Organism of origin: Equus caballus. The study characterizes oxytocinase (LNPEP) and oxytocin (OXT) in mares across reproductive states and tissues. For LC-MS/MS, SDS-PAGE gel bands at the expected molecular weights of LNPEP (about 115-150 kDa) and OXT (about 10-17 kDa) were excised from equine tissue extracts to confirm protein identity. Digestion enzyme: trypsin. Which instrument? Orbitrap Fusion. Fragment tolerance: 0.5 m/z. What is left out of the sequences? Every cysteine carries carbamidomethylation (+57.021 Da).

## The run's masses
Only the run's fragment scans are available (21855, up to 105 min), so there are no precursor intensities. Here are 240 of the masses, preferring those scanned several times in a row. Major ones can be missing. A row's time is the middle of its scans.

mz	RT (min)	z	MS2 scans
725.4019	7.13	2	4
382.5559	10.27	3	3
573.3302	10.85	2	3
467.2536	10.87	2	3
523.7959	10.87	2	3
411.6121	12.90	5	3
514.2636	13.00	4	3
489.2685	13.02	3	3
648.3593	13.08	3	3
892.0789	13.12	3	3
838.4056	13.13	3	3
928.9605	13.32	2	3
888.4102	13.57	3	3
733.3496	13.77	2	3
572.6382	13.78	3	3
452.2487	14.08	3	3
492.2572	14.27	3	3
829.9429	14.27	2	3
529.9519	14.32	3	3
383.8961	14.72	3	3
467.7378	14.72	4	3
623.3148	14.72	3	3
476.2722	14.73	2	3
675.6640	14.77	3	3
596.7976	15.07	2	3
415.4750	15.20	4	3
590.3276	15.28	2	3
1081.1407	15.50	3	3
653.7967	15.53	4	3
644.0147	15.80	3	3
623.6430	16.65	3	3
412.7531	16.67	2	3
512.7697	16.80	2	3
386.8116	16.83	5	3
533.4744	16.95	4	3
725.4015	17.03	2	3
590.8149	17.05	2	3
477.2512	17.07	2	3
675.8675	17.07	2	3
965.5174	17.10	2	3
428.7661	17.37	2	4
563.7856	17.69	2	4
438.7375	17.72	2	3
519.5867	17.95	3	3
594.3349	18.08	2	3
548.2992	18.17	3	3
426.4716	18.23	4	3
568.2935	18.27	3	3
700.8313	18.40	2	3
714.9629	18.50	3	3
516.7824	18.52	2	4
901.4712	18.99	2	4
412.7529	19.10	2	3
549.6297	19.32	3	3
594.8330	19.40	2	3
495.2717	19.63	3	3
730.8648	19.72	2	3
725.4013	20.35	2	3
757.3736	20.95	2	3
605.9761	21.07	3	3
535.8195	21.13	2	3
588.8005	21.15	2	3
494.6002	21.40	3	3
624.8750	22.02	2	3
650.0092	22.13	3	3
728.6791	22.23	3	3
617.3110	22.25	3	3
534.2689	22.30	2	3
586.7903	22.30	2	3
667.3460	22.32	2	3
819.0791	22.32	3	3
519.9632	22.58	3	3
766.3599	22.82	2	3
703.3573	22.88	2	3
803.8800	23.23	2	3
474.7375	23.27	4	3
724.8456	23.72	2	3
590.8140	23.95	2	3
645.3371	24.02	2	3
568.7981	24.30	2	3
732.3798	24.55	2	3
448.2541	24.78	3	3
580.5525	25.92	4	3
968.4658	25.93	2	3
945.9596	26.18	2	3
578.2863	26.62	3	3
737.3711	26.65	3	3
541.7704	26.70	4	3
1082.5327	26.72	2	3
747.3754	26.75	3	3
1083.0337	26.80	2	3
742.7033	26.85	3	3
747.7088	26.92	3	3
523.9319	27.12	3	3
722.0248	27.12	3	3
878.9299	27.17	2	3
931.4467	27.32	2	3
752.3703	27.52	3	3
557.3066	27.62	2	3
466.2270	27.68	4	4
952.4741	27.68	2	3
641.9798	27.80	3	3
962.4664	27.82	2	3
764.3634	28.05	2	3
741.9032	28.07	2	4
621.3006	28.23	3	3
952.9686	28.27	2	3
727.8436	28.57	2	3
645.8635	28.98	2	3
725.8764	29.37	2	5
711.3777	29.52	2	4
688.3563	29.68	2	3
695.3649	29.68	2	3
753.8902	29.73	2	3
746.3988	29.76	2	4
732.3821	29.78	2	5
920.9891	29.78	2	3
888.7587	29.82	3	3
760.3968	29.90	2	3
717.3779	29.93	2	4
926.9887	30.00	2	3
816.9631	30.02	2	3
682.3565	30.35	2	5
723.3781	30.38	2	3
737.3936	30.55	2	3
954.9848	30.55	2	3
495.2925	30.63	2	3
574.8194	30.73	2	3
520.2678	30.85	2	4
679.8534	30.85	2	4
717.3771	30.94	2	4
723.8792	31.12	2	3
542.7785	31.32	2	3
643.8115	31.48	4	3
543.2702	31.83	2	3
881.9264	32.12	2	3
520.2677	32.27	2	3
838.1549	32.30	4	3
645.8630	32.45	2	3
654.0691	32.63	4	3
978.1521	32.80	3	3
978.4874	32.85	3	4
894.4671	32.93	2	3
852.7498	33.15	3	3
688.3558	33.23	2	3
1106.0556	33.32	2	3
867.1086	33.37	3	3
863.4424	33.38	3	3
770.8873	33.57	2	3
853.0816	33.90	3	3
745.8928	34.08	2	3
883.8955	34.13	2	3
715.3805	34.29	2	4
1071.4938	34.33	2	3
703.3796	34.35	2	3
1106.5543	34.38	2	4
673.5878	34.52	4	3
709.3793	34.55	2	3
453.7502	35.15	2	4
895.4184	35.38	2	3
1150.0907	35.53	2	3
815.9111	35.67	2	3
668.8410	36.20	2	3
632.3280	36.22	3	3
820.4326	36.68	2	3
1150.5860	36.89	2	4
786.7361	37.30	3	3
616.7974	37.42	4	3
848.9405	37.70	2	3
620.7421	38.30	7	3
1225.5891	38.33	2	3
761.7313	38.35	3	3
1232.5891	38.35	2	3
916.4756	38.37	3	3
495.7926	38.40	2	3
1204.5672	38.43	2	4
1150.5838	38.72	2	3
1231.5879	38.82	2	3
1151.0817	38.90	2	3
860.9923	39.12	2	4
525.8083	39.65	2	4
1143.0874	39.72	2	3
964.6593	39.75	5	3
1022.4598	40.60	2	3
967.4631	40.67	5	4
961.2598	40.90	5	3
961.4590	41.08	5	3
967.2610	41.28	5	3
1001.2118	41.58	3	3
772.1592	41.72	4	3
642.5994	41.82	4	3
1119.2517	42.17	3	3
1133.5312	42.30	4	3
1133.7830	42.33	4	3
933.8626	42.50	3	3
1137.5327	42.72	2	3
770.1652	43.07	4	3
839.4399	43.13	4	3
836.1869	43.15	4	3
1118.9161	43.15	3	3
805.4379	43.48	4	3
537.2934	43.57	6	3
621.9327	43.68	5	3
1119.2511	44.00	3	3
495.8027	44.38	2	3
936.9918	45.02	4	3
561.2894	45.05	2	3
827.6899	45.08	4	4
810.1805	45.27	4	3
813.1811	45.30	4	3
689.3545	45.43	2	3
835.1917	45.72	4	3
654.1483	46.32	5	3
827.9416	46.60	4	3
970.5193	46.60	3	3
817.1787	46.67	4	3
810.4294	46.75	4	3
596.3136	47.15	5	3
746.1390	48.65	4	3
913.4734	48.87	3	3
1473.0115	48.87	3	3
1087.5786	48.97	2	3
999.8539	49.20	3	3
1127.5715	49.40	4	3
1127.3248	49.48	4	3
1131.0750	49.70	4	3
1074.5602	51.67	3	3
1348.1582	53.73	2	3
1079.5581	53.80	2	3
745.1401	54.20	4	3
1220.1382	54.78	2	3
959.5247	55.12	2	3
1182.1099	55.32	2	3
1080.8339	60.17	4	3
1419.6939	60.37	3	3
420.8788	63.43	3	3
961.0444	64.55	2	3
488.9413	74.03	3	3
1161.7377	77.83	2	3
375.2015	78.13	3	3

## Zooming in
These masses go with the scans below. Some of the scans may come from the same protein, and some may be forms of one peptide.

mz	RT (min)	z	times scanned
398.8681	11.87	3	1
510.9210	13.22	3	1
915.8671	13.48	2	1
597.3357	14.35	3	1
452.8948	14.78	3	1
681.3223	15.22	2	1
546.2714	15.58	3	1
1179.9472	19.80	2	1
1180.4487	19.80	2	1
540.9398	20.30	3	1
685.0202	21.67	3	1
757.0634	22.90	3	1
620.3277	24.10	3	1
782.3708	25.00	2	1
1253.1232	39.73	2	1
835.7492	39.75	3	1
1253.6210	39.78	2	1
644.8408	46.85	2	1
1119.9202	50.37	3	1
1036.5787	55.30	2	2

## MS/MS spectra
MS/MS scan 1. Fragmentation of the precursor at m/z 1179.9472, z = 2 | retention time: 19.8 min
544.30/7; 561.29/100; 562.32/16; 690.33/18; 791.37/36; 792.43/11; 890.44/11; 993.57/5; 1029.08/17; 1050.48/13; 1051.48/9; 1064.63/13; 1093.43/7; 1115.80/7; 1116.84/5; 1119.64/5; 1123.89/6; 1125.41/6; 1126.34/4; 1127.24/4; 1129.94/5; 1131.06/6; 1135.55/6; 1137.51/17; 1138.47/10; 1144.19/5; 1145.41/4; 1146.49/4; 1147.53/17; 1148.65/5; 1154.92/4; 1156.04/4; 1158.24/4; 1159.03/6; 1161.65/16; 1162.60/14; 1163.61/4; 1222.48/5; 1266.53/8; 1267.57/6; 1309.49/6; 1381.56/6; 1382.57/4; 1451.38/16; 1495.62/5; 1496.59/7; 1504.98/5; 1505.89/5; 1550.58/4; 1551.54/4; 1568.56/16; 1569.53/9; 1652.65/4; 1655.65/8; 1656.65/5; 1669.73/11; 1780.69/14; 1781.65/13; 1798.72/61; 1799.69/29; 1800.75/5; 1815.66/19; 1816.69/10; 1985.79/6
Candidate peptides:
1) CAAAGICCNDESCVTEPECR: 99%
Fragment annotation:
  561.29 y4
  562.32 y4 isotope
  690.33 y5
  791.37 y6
  792.43 y6 isotope
  890.44 y7
  993.57 y16++
  1029.08 y17++
  1050.48 y8
  1051.48 y8 isotope
  1064.63 y18++
  1093.43 b10
  1137.51 y9
  1138.47 y9 isotope
  1222.48 b11
  1266.53 y10
  1267.57 y10 isotope
  1309.49 b12
  1381.56 y11
  1382.57 y11 isotope
  1451.38 b13-H2O
  1495.62 y12
  1550.58 b14-H2O
  1551.54 b14-NH3
  1568.56 b14
  1569.53 b14 isotope
  1652.65 b15-NH3
  1655.65 y13
  1656.65 y13 isotope
  1669.73 b15
  1780.69 b16-H2O
  1798.72 b16
  1799.69 b16 isotope
  1815.66 y14
  1816.69 y14 isotope
  1985.79 y16

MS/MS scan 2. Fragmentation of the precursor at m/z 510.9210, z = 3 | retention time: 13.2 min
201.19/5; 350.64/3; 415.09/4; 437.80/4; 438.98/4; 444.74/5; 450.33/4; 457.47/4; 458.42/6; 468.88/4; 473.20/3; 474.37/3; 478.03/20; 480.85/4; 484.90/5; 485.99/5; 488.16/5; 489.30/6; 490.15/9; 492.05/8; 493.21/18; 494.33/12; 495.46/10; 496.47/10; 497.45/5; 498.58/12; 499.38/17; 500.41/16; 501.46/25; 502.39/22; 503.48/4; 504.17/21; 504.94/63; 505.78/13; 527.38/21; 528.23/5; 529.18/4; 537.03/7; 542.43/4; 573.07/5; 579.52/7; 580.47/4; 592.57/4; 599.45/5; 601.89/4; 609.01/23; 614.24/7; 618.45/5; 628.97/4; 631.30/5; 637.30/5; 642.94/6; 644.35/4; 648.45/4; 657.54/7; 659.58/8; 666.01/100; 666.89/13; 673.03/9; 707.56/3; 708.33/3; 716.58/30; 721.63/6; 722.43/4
Candidate peptides:
1) VTNYVCSQPLHGR: 98%
Fragment annotation:
  201.19 b2
  504.94 p-H2O+++
  527.38 y9++
  609.01 y10++
  666.01 y11++
  716.58 y12++

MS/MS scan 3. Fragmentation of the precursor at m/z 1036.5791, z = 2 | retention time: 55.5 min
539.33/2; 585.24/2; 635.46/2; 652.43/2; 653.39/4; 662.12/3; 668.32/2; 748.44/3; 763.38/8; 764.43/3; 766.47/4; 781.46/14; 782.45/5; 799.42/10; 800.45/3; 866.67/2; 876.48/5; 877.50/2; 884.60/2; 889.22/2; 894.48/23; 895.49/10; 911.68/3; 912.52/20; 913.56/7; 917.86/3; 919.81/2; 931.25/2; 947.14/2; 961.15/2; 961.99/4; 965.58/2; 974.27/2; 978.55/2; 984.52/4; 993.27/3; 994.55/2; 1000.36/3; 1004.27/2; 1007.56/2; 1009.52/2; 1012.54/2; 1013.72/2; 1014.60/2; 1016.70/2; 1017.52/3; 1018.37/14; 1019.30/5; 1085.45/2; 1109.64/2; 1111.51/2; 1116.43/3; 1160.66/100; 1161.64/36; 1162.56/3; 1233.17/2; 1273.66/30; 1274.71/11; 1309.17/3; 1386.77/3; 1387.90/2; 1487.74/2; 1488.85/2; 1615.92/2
Candidate peptides:
1) EITIQTILPPSDVYELLK: 90%
Fragment annotation:
  668.32 b6-H2O
  764.43 y6
  781.46 b7-H2O
  799.42 b7
  800.45 b7 isotope
  894.48 b8-H2O
  912.52 b8
  913.56 b8 isotope
  1009.52 b9
  1160.66 y10
  1161.64 y10 isotope
  1273.66 y11
  1274.71 y11 isotope
  1386.77 y12
  1387.90 y12 isotope
  1487.74 y13
  1488.85 y13 isotope

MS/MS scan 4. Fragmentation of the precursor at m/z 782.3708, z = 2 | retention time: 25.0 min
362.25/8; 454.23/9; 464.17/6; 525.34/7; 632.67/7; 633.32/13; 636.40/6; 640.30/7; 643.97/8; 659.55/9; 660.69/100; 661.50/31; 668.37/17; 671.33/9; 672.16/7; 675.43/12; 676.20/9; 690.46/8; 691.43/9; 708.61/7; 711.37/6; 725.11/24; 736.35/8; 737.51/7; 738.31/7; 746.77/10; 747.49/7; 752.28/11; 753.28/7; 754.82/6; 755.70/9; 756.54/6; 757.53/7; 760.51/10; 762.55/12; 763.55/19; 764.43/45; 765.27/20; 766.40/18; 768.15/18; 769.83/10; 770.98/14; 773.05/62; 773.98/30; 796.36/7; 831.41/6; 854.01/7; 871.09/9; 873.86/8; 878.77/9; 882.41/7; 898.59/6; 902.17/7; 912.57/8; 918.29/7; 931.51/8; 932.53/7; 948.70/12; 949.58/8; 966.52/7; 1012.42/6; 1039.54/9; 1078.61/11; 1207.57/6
Candidate peptides:
1) DIQEFYKDTYNK: 99%
Fragment annotation:
  525.34 y4
  633.32 b5
  640.30 y5
  668.37 y10++
  725.11 y11++
  773.05 p-H2O++
  796.36 b6
  931.51 y7
  1039.54 b8
  1078.61 y8
  1207.57 y9

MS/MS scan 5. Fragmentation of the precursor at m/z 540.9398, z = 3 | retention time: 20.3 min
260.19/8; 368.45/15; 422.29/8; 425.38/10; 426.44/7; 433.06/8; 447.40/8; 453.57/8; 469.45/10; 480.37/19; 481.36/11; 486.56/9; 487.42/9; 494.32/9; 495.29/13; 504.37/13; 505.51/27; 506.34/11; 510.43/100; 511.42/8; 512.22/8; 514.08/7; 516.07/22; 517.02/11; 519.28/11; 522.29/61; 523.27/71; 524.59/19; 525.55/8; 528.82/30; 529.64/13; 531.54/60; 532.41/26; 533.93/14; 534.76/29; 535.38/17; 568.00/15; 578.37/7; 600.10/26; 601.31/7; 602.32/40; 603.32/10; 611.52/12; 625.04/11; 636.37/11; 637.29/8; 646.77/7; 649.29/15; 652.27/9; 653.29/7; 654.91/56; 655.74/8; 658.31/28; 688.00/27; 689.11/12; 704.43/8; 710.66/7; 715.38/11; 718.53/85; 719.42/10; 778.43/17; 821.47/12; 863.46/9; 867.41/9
Candidate peptides:
1) GKWDDLKEAGVSGMK: 99%
Fragment annotation:
  260.19 y2-H2O
  510.43 y10++
  522.29 b9++ or y14+++
  568.00 y11++
  578.37 y6
  602.32 b5
  603.32 b5 isotope
  649.29 y7
  715.38 b6
  718.53 y13++
  778.43 y8

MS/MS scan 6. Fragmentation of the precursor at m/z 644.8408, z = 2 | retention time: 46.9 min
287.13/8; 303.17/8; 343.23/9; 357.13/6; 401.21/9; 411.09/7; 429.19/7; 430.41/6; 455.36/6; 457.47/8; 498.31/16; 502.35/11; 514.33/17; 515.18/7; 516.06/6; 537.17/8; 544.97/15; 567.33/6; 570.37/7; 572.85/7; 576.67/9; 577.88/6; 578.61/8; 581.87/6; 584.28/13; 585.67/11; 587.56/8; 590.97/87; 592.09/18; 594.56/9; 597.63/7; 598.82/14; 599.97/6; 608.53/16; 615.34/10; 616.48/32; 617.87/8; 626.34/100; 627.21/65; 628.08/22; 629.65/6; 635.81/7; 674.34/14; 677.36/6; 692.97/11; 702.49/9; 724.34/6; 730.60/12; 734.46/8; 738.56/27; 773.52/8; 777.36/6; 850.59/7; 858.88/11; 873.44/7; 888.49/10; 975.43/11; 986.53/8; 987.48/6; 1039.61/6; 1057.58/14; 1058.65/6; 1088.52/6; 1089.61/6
Candidate peptides:
1) SLLSDVEELAGR: 99%
Fragment annotation:
  303.17 y3
  401.21 b4
  498.31 b5-H2O
  544.97 y10++
  615.34 b6
  635.81 p-H2O++
  674.34 y6
  773.52 y7
  873.44 b8
  888.49 y8
  975.43 y9
  986.53 b9
  987.48 b9 isotope
  1039.61 b10-H2O
  1057.58 b10
  1058.65 b10 isotope
  1088.52 y10

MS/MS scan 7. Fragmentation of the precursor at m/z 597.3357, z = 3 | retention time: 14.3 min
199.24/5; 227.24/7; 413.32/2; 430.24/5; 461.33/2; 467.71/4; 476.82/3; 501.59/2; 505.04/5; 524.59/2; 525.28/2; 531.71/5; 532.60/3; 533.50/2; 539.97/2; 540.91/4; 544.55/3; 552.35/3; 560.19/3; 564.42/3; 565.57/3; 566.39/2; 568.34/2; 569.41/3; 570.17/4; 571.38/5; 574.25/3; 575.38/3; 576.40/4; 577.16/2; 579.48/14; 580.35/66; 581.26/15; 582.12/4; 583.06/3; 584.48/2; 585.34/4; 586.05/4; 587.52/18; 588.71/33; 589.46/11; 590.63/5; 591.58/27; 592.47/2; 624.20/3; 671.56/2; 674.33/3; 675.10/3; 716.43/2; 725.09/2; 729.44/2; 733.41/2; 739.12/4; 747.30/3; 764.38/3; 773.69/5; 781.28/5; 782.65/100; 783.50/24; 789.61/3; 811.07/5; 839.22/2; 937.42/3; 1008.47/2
Candidate peptides:
1) VVAAVDLIVQNHAGLDR: 65%
Fragment annotation:
  199.24 b2
  591.58 p-H2O+++
  782.65 y7
  783.50 y7 isotope

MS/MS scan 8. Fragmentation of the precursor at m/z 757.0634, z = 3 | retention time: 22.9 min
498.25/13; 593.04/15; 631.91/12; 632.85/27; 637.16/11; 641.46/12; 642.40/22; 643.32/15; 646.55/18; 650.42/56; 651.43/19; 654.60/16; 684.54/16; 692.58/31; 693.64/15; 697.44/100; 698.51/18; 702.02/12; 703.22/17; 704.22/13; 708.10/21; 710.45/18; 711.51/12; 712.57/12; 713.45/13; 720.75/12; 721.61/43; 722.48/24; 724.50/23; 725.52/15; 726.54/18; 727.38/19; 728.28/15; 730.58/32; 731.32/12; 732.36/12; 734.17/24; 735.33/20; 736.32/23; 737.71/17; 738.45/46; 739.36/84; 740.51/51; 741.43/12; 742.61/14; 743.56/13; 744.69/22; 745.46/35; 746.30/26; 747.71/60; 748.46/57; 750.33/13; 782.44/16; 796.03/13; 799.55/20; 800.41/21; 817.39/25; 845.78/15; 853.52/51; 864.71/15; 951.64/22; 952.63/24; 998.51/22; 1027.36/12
Candidate peptides: unassigned

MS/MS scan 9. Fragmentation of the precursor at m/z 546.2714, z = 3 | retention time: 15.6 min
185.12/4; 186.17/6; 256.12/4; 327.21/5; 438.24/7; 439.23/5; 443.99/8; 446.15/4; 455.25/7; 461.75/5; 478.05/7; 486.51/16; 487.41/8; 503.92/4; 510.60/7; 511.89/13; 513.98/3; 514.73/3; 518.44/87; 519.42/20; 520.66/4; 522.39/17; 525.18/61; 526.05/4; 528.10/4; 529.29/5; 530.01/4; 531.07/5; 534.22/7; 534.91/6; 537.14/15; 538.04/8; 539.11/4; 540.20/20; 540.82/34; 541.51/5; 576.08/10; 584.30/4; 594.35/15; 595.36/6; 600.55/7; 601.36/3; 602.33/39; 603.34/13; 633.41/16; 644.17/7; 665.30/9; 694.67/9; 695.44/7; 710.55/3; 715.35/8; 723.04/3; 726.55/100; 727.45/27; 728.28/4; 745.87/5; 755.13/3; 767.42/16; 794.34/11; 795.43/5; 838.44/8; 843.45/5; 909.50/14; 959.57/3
Relative to scan 5, the neutral mass is about 15.99 Da heavier. The peaks in common include scan 5's b5 and b6. Moved by the same mass, divided by the ion's charge: that scan's y6 to 594.35, y7 to 665.30, y8 to 794.34, y10++ to 518.44, y11++ to 576.08.
Candidate peptides:
1) GKWDDLKEAGVSGM(ox)K: 99%
Fragment annotation:
  186.17 b2
  438.24 y4
  461.75 y9++
  486.51 b8++
  518.44 y10++
  522.39 b9++
  537.14 y5
  576.08 y11++
  584.30 b5-H2O
  594.35 y6
  595.36 y6 isotope
  600.55 b11++
  602.33 b5
  603.34 b5 isotope
  633.41 y12++
  665.30 y7
  715.35 b6
  726.55 y13++
  745.87 b14++
  794.34 y8
  795.43 y8 isotope
  843.45 b7

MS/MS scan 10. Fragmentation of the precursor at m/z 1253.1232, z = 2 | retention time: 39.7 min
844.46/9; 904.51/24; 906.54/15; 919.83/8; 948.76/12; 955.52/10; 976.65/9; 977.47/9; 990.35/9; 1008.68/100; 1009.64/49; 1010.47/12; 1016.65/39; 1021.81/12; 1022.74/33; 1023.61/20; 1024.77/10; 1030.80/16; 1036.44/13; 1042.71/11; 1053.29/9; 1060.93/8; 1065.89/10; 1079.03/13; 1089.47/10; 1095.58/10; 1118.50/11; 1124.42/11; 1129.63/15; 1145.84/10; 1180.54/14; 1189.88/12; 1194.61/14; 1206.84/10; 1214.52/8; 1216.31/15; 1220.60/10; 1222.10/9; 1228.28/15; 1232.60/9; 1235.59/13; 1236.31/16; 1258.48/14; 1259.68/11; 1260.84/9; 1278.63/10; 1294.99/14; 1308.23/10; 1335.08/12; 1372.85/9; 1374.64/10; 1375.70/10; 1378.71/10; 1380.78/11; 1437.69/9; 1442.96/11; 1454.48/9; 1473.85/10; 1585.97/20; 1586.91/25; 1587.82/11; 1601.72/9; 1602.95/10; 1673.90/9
Candidate peptides:
1) TNLCEQSSPDDKLITILCQAAK: 90%
Fragment annotation:
  904.51 y8
  1008.68 y18++
  1585.97 y14
  1601.72 b14

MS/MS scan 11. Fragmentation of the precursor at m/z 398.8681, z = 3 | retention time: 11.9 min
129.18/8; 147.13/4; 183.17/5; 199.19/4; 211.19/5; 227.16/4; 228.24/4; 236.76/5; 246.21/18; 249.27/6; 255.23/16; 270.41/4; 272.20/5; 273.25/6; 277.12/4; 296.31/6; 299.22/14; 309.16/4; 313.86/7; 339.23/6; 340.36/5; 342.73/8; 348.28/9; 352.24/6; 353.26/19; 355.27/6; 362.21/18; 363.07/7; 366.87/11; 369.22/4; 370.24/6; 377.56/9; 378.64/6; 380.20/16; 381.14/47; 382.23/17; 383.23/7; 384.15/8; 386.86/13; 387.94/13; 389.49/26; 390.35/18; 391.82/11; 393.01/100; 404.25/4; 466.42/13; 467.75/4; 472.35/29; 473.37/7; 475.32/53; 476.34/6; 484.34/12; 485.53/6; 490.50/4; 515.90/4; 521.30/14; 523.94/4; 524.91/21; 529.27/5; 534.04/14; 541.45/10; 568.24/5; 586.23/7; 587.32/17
Candidate peptides:
1) HSYPTHPEVK: 99%
Fragment annotation:
  147.13 y1
  246.21 y2
  353.26 b6-H2O++ or y9+++
  362.21 b6++
  393.01 p-H2O+++
  466.42 b8-H2O++
  472.35 y4
  473.37 y4 isotope
  475.32 b8++
  524.91 b9++
  586.23 b5

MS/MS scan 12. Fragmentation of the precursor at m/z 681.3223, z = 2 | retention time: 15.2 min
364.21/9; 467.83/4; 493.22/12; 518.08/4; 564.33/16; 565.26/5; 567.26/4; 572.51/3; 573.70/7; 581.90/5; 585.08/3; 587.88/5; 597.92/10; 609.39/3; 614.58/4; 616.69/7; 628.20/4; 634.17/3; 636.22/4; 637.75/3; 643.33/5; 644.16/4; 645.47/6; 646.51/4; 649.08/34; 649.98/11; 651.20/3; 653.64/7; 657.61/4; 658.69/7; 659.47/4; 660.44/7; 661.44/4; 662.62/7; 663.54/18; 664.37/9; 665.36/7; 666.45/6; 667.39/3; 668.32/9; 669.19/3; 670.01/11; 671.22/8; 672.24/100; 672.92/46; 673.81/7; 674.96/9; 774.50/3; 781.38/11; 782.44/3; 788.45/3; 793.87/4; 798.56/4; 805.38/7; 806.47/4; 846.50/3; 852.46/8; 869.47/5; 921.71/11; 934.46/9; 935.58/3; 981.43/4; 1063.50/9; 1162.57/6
Candidate peptides:
1) QAVEEQLAECGK: 99%
Fragment annotation:
  364.21 y3
  493.22 y4
  564.33 y5
  565.26 y5 isotope
  668.32 b6-NH3
  669.19 b6-NH3 isotope
  672.24 p-H2O++
  781.38 b7-NH3
  782.44 b7-NH3 isotope
  788.45 y7-NH3
  798.56 b7
  805.38 y7
  806.47 y7 isotope
  852.46 b8-NH3
  869.47 b8
  934.46 y8
  935.58 y8 isotope
  981.43 b9-NH3
  1063.50 y9
  1162.57 y10

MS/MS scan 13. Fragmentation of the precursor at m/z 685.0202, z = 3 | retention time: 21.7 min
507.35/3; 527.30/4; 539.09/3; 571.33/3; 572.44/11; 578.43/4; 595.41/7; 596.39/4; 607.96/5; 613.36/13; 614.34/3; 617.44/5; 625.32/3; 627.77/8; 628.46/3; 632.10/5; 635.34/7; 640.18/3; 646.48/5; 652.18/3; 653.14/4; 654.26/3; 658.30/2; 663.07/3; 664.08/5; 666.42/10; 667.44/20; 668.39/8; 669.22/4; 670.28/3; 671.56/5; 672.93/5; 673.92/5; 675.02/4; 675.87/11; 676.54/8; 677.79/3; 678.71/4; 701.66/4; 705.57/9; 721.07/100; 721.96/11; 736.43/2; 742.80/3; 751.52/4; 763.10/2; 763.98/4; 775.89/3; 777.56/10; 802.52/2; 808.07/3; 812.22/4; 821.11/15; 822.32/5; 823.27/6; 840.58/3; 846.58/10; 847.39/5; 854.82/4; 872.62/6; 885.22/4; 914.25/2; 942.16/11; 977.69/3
Candidate peptides:
1) VAGGQSIPEAPPGDHLPGPTR: 99%
Fragment annotation:
  527.30 y5
  572.44 y11++ or b13-H2O++
  613.36 b7
  614.34 b7 isotope
  721.07 y14++
  777.56 y7 or y15++
  821.11 y16++
  942.16 y19++

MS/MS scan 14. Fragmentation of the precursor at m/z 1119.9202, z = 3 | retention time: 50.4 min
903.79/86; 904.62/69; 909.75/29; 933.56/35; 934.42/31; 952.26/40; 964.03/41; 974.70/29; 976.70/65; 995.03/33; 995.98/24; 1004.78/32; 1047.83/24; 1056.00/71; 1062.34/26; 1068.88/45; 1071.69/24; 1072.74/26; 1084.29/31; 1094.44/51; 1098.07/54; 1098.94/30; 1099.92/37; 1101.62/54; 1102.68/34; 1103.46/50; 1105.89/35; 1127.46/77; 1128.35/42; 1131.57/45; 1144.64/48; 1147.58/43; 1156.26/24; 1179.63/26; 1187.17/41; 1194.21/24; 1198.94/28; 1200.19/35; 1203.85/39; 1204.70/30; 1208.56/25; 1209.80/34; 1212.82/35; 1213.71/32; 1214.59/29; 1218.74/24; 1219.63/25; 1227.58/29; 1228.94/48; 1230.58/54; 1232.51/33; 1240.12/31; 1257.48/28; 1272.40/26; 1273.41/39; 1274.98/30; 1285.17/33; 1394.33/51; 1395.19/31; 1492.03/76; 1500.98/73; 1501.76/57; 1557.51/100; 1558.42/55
Candidate peptides:
1) TLAHALGENLEQM(ox)PVVFEDVTLYQATILPK selected as M+1: 30%
2) TLAHALGENLEQMP(ox)VVFEDVTLYQATILPK selected as M+1: 5%
Fragment annotation (top candidate):
  909.75 y16-H2O++
  933.56 y8
  1056.00 b19++
  1105.89 b20++
  1147.58 y10
  1156.26 b21++
  1212.82 b22++
  1500.98 b27++
  1557.51 b28++

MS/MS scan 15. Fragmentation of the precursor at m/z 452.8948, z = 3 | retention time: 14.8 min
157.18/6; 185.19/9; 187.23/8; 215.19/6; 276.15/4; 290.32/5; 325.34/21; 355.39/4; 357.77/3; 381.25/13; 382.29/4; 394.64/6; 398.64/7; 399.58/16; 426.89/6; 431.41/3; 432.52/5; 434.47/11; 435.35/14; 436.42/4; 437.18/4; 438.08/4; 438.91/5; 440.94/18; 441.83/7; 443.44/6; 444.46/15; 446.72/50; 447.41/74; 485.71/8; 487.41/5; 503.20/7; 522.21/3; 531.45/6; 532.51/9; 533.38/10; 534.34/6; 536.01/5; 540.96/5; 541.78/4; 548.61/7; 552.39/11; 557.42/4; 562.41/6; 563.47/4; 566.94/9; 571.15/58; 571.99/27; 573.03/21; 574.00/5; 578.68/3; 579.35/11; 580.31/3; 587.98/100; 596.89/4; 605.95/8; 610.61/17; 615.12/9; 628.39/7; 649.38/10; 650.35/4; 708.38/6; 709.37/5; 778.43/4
Candidate peptides:
1) HSAPWESKWTK: 99%
Fragment annotation:
  325.34 y5++
  434.47 y3
  531.45 y8++
  562.41 y4
  566.94 y9++
  579.35 b5
  580.31 b5 isotope
  610.61 y10++
  649.38 y5
  650.35 y5 isotope
  708.38 b6
  778.43 y6

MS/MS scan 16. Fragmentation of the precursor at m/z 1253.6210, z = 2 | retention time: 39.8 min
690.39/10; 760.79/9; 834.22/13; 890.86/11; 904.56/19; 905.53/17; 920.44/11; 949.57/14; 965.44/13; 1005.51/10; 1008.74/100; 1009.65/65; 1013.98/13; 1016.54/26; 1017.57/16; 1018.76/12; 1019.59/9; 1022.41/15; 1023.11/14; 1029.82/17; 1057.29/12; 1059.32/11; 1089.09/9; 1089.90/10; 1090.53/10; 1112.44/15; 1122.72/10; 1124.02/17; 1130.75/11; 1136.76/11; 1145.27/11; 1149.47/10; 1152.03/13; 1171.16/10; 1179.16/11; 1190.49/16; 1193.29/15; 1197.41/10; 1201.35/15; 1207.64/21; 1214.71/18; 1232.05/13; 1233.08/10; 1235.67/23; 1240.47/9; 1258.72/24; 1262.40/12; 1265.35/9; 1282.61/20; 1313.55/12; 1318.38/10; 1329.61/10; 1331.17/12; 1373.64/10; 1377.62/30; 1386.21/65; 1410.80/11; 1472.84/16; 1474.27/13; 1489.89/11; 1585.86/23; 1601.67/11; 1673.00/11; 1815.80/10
Candidate peptides:
1) TNLCEQSSPDDKLITILCQAAK selected as M+1: 99%
Fragment annotation:
  690.39 y6
  904.56 y8
  920.44 b8
  1008.74 y18++
  1089.09 y19++
  1130.75 y10
  1258.72 y11
  1373.64 y12
  1585.86 y14
  1601.67 b14
  1673.00 y15
  1815.80 b16

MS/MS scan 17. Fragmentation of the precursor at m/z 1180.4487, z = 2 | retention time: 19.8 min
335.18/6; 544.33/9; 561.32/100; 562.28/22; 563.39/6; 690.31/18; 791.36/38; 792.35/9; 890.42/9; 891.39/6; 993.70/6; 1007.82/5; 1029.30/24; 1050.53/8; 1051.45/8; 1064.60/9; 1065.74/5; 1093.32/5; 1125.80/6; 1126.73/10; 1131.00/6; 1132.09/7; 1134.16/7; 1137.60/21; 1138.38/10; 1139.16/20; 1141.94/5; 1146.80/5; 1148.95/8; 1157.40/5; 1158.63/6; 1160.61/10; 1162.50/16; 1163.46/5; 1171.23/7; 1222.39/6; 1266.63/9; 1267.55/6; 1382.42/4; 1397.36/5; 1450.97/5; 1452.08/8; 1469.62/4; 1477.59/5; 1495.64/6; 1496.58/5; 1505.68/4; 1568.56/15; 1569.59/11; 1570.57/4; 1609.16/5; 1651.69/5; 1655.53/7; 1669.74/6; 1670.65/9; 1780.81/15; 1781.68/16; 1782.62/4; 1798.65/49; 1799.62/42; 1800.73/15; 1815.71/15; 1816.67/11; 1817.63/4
Candidate peptides:
1) CAAAGICCNDESCVTEPECR selected as M+1: 99%
Fragment annotation:
  335.18 y2
  544.33 b6
  561.32 y4
  562.28 y4 isotope
  690.31 y5
  791.36 y6
  792.35 y6 isotope
  890.42 y7
  891.39 y7 isotope
  1029.30 y17++
  1050.53 y8
  1064.60 y18++
  1093.32 b10
  1137.60 y9
  1222.39 b11
  1266.63 y10
  1267.55 y10 isotope
  1469.62 b13
  1477.59 y12-H2O
  1495.64 y12
  1496.58 y12 isotope
  1568.56 b14
  1569.59 b14 isotope
  1651.69 b15-H2O
  1655.53 y13
  1669.74 b15
  1780.81 b16-H2O
  1798.65 b16
  1799.62 b16 isotope
  1815.71 y14
  1816.67 y14 isotope

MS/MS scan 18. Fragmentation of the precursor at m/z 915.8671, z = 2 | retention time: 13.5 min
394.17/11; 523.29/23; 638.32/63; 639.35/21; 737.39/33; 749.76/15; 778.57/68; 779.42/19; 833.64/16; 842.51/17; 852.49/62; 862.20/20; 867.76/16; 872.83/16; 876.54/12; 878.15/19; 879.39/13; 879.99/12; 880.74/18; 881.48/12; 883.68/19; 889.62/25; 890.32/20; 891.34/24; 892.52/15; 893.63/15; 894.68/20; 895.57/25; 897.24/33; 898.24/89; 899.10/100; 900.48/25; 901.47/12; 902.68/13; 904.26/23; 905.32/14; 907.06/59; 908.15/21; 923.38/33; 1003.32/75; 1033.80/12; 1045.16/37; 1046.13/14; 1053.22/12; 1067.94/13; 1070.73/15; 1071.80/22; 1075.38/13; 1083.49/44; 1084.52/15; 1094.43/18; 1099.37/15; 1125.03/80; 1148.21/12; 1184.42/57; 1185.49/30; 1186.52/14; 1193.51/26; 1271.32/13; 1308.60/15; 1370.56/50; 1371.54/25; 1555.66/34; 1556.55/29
Candidate peptides:
1) FQGQGETCADVDECSK: 99%
Fragment annotation:
  394.17 y3
  523.29 y4
  638.32 y5
  639.35 y5 isotope
  737.39 y6
  749.76 y13++
  778.57 y14++
  842.51 y15++
  852.49 y7
  890.32 b8-H2O
  891.34 b8-NH3
  892.52 b8-NH3 isotope
  907.06 p-H2O++
  923.38 y8
  1083.49 y9
  1084.52 y9 isotope
  1094.43 b10
  1184.42 y10
  1185.49 y10 isotope
  1193.51 b11
  1308.60 b12
  1370.56 y12
  1371.54 y12 isotope
  1555.66 y14
  1556.55 y14 isotope

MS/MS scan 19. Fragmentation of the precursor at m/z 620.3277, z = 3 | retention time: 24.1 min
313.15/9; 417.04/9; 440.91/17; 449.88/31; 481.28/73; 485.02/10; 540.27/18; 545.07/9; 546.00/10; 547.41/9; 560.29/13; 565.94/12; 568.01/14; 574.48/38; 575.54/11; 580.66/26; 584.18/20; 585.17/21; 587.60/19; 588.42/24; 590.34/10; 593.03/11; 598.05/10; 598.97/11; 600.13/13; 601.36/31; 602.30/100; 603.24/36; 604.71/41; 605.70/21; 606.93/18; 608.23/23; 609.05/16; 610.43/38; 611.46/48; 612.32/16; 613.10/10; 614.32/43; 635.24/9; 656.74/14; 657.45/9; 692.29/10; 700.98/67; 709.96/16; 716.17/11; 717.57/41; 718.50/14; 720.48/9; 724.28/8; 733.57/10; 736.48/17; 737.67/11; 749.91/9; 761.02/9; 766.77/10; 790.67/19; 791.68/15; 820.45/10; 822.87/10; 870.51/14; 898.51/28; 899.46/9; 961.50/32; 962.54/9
Candidate peptides:
1) QLKAESLQPQEDAVFR: 90%
Fragment annotation:
  449.88 b8++
  481.28 y8++
  590.34 y5-NH3
  602.30 y10++
  614.32 p-H2O+++
  657.45 b6
  709.96 y12++
  736.48 y6 or y13-H2O++
  898.51 b8
  899.46 b8 isotope
  961.50 y8
  962.54 y8 isotope

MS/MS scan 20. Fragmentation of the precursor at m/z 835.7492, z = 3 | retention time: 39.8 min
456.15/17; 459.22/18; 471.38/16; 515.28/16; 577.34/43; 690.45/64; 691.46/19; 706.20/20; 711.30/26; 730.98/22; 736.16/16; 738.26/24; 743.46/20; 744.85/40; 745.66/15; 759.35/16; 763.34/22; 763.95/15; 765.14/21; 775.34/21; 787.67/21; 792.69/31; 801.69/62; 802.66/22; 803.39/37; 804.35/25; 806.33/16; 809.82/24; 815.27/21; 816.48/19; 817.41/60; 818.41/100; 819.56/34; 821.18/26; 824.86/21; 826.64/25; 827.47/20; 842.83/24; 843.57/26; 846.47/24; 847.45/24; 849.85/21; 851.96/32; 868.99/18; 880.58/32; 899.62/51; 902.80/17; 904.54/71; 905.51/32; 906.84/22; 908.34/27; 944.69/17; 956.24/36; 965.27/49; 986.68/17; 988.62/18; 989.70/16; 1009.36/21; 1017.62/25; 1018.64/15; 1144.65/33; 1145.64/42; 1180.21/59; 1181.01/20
Candidate peptides:
1) TNLCEQSSPDDKLITILCQAAK: 99%
Fragment annotation:
  577.34 y5
  690.45 y6
  691.46 y6 isotope
  744.85 b13++ or y13++
  801.69 b14++
  803.39 y7
  804.35 y7 isotope
  851.96 b15++
  880.58 y16++
  899.62 b16-H2O++
  904.54 y8
  905.51 y8 isotope
  944.69 y17++
  965.27 b17++
  1009.36 y18++
  1017.62 y9
  1018.64 y9 isotope
  1144.65 b20++
  1145.64 y20++
  1180.21 b21++

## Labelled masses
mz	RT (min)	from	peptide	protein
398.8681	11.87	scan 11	HSYPTHPEVK	MT-ATP8
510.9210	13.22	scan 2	VTNYVCSQPLHGR	LTBP2
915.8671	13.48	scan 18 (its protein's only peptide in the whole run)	FQGQGETCADVDECSK	ADGRE1 (rests on one peptide)
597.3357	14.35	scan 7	VVAAVDLIVQNHAGLDR (uncertain)	FASN, if the peptide is right
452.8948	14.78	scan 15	HSAPWESKWTK	MT-ATP8
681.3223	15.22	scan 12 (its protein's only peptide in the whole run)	QAVEEQLAECGK	PLVAP (rests on one peptide)
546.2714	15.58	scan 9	GKWDDLKEAGVSGM(ox)K	Podocalyxin (A0A3Q2IG74)
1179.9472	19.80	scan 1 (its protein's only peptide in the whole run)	CAAAGICCNDESCVTEPECR	AVP (rests on one peptide)
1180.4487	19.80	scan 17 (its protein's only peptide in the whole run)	CAAAGICCNDESCVTEPECR selected as M+1	AVP (rests on one peptide)
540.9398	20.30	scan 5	GKWDDLKEAGVSGMK	Podocalyxin (A0A3Q2IG74)
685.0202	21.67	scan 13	VAGGQSIPEAPPGDHLPGPTR	LTBP2
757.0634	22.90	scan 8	not assigned	-
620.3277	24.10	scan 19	QLKAESLQPQEDAVFR	CKAP4
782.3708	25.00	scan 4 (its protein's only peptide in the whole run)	DIQEFYKDTYNK	CD9 (rests on one peptide)
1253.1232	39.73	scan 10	TNLCEQSSPDDKLITILCQAAK	Podocalyxin (A0A3Q2IG74)
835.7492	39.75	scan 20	TNLCEQSSPDDKLITILCQAAK	Podocalyxin (A0A3Q2IG74)
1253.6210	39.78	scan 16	TNLCEQSSPDDKLITILCQAAK selected as M+1	Podocalyxin (A0A3Q2IG74)
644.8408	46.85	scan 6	SLLSDVEELAGR	LAMA4
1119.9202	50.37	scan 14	TLAHALGENLEQM(ox)PVVFEDVTLYQATILPK selected as M+1 (only a guess)	FASN, if the peptide is right
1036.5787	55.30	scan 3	EITIQTILPPSDVYELLK	Podocalyxin (A0A3Q2IG74)

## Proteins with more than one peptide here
- Scans 2 and 13: 2 peptides of Latent-transforming growth factor beta-binding protein 2 (LTBP2, A0A3Q2GXC3). These scans cover residues 1388-1408 and 1588-1600 of its 1848 residues.
- Scans 3, 5, 9, 10, 16 and 20: 3 peptides of Podocalyxin (A0A3Q2IG74). These scans cover residues 582-603 and 630-662 of its 776 residues.
- Scans 11 and 15: 2 peptides of ATP synthase F(0) complex subunit 8 (MT-ATP8, P48663). These scans cover residues 31-40 and 47-57 of its 67 residues.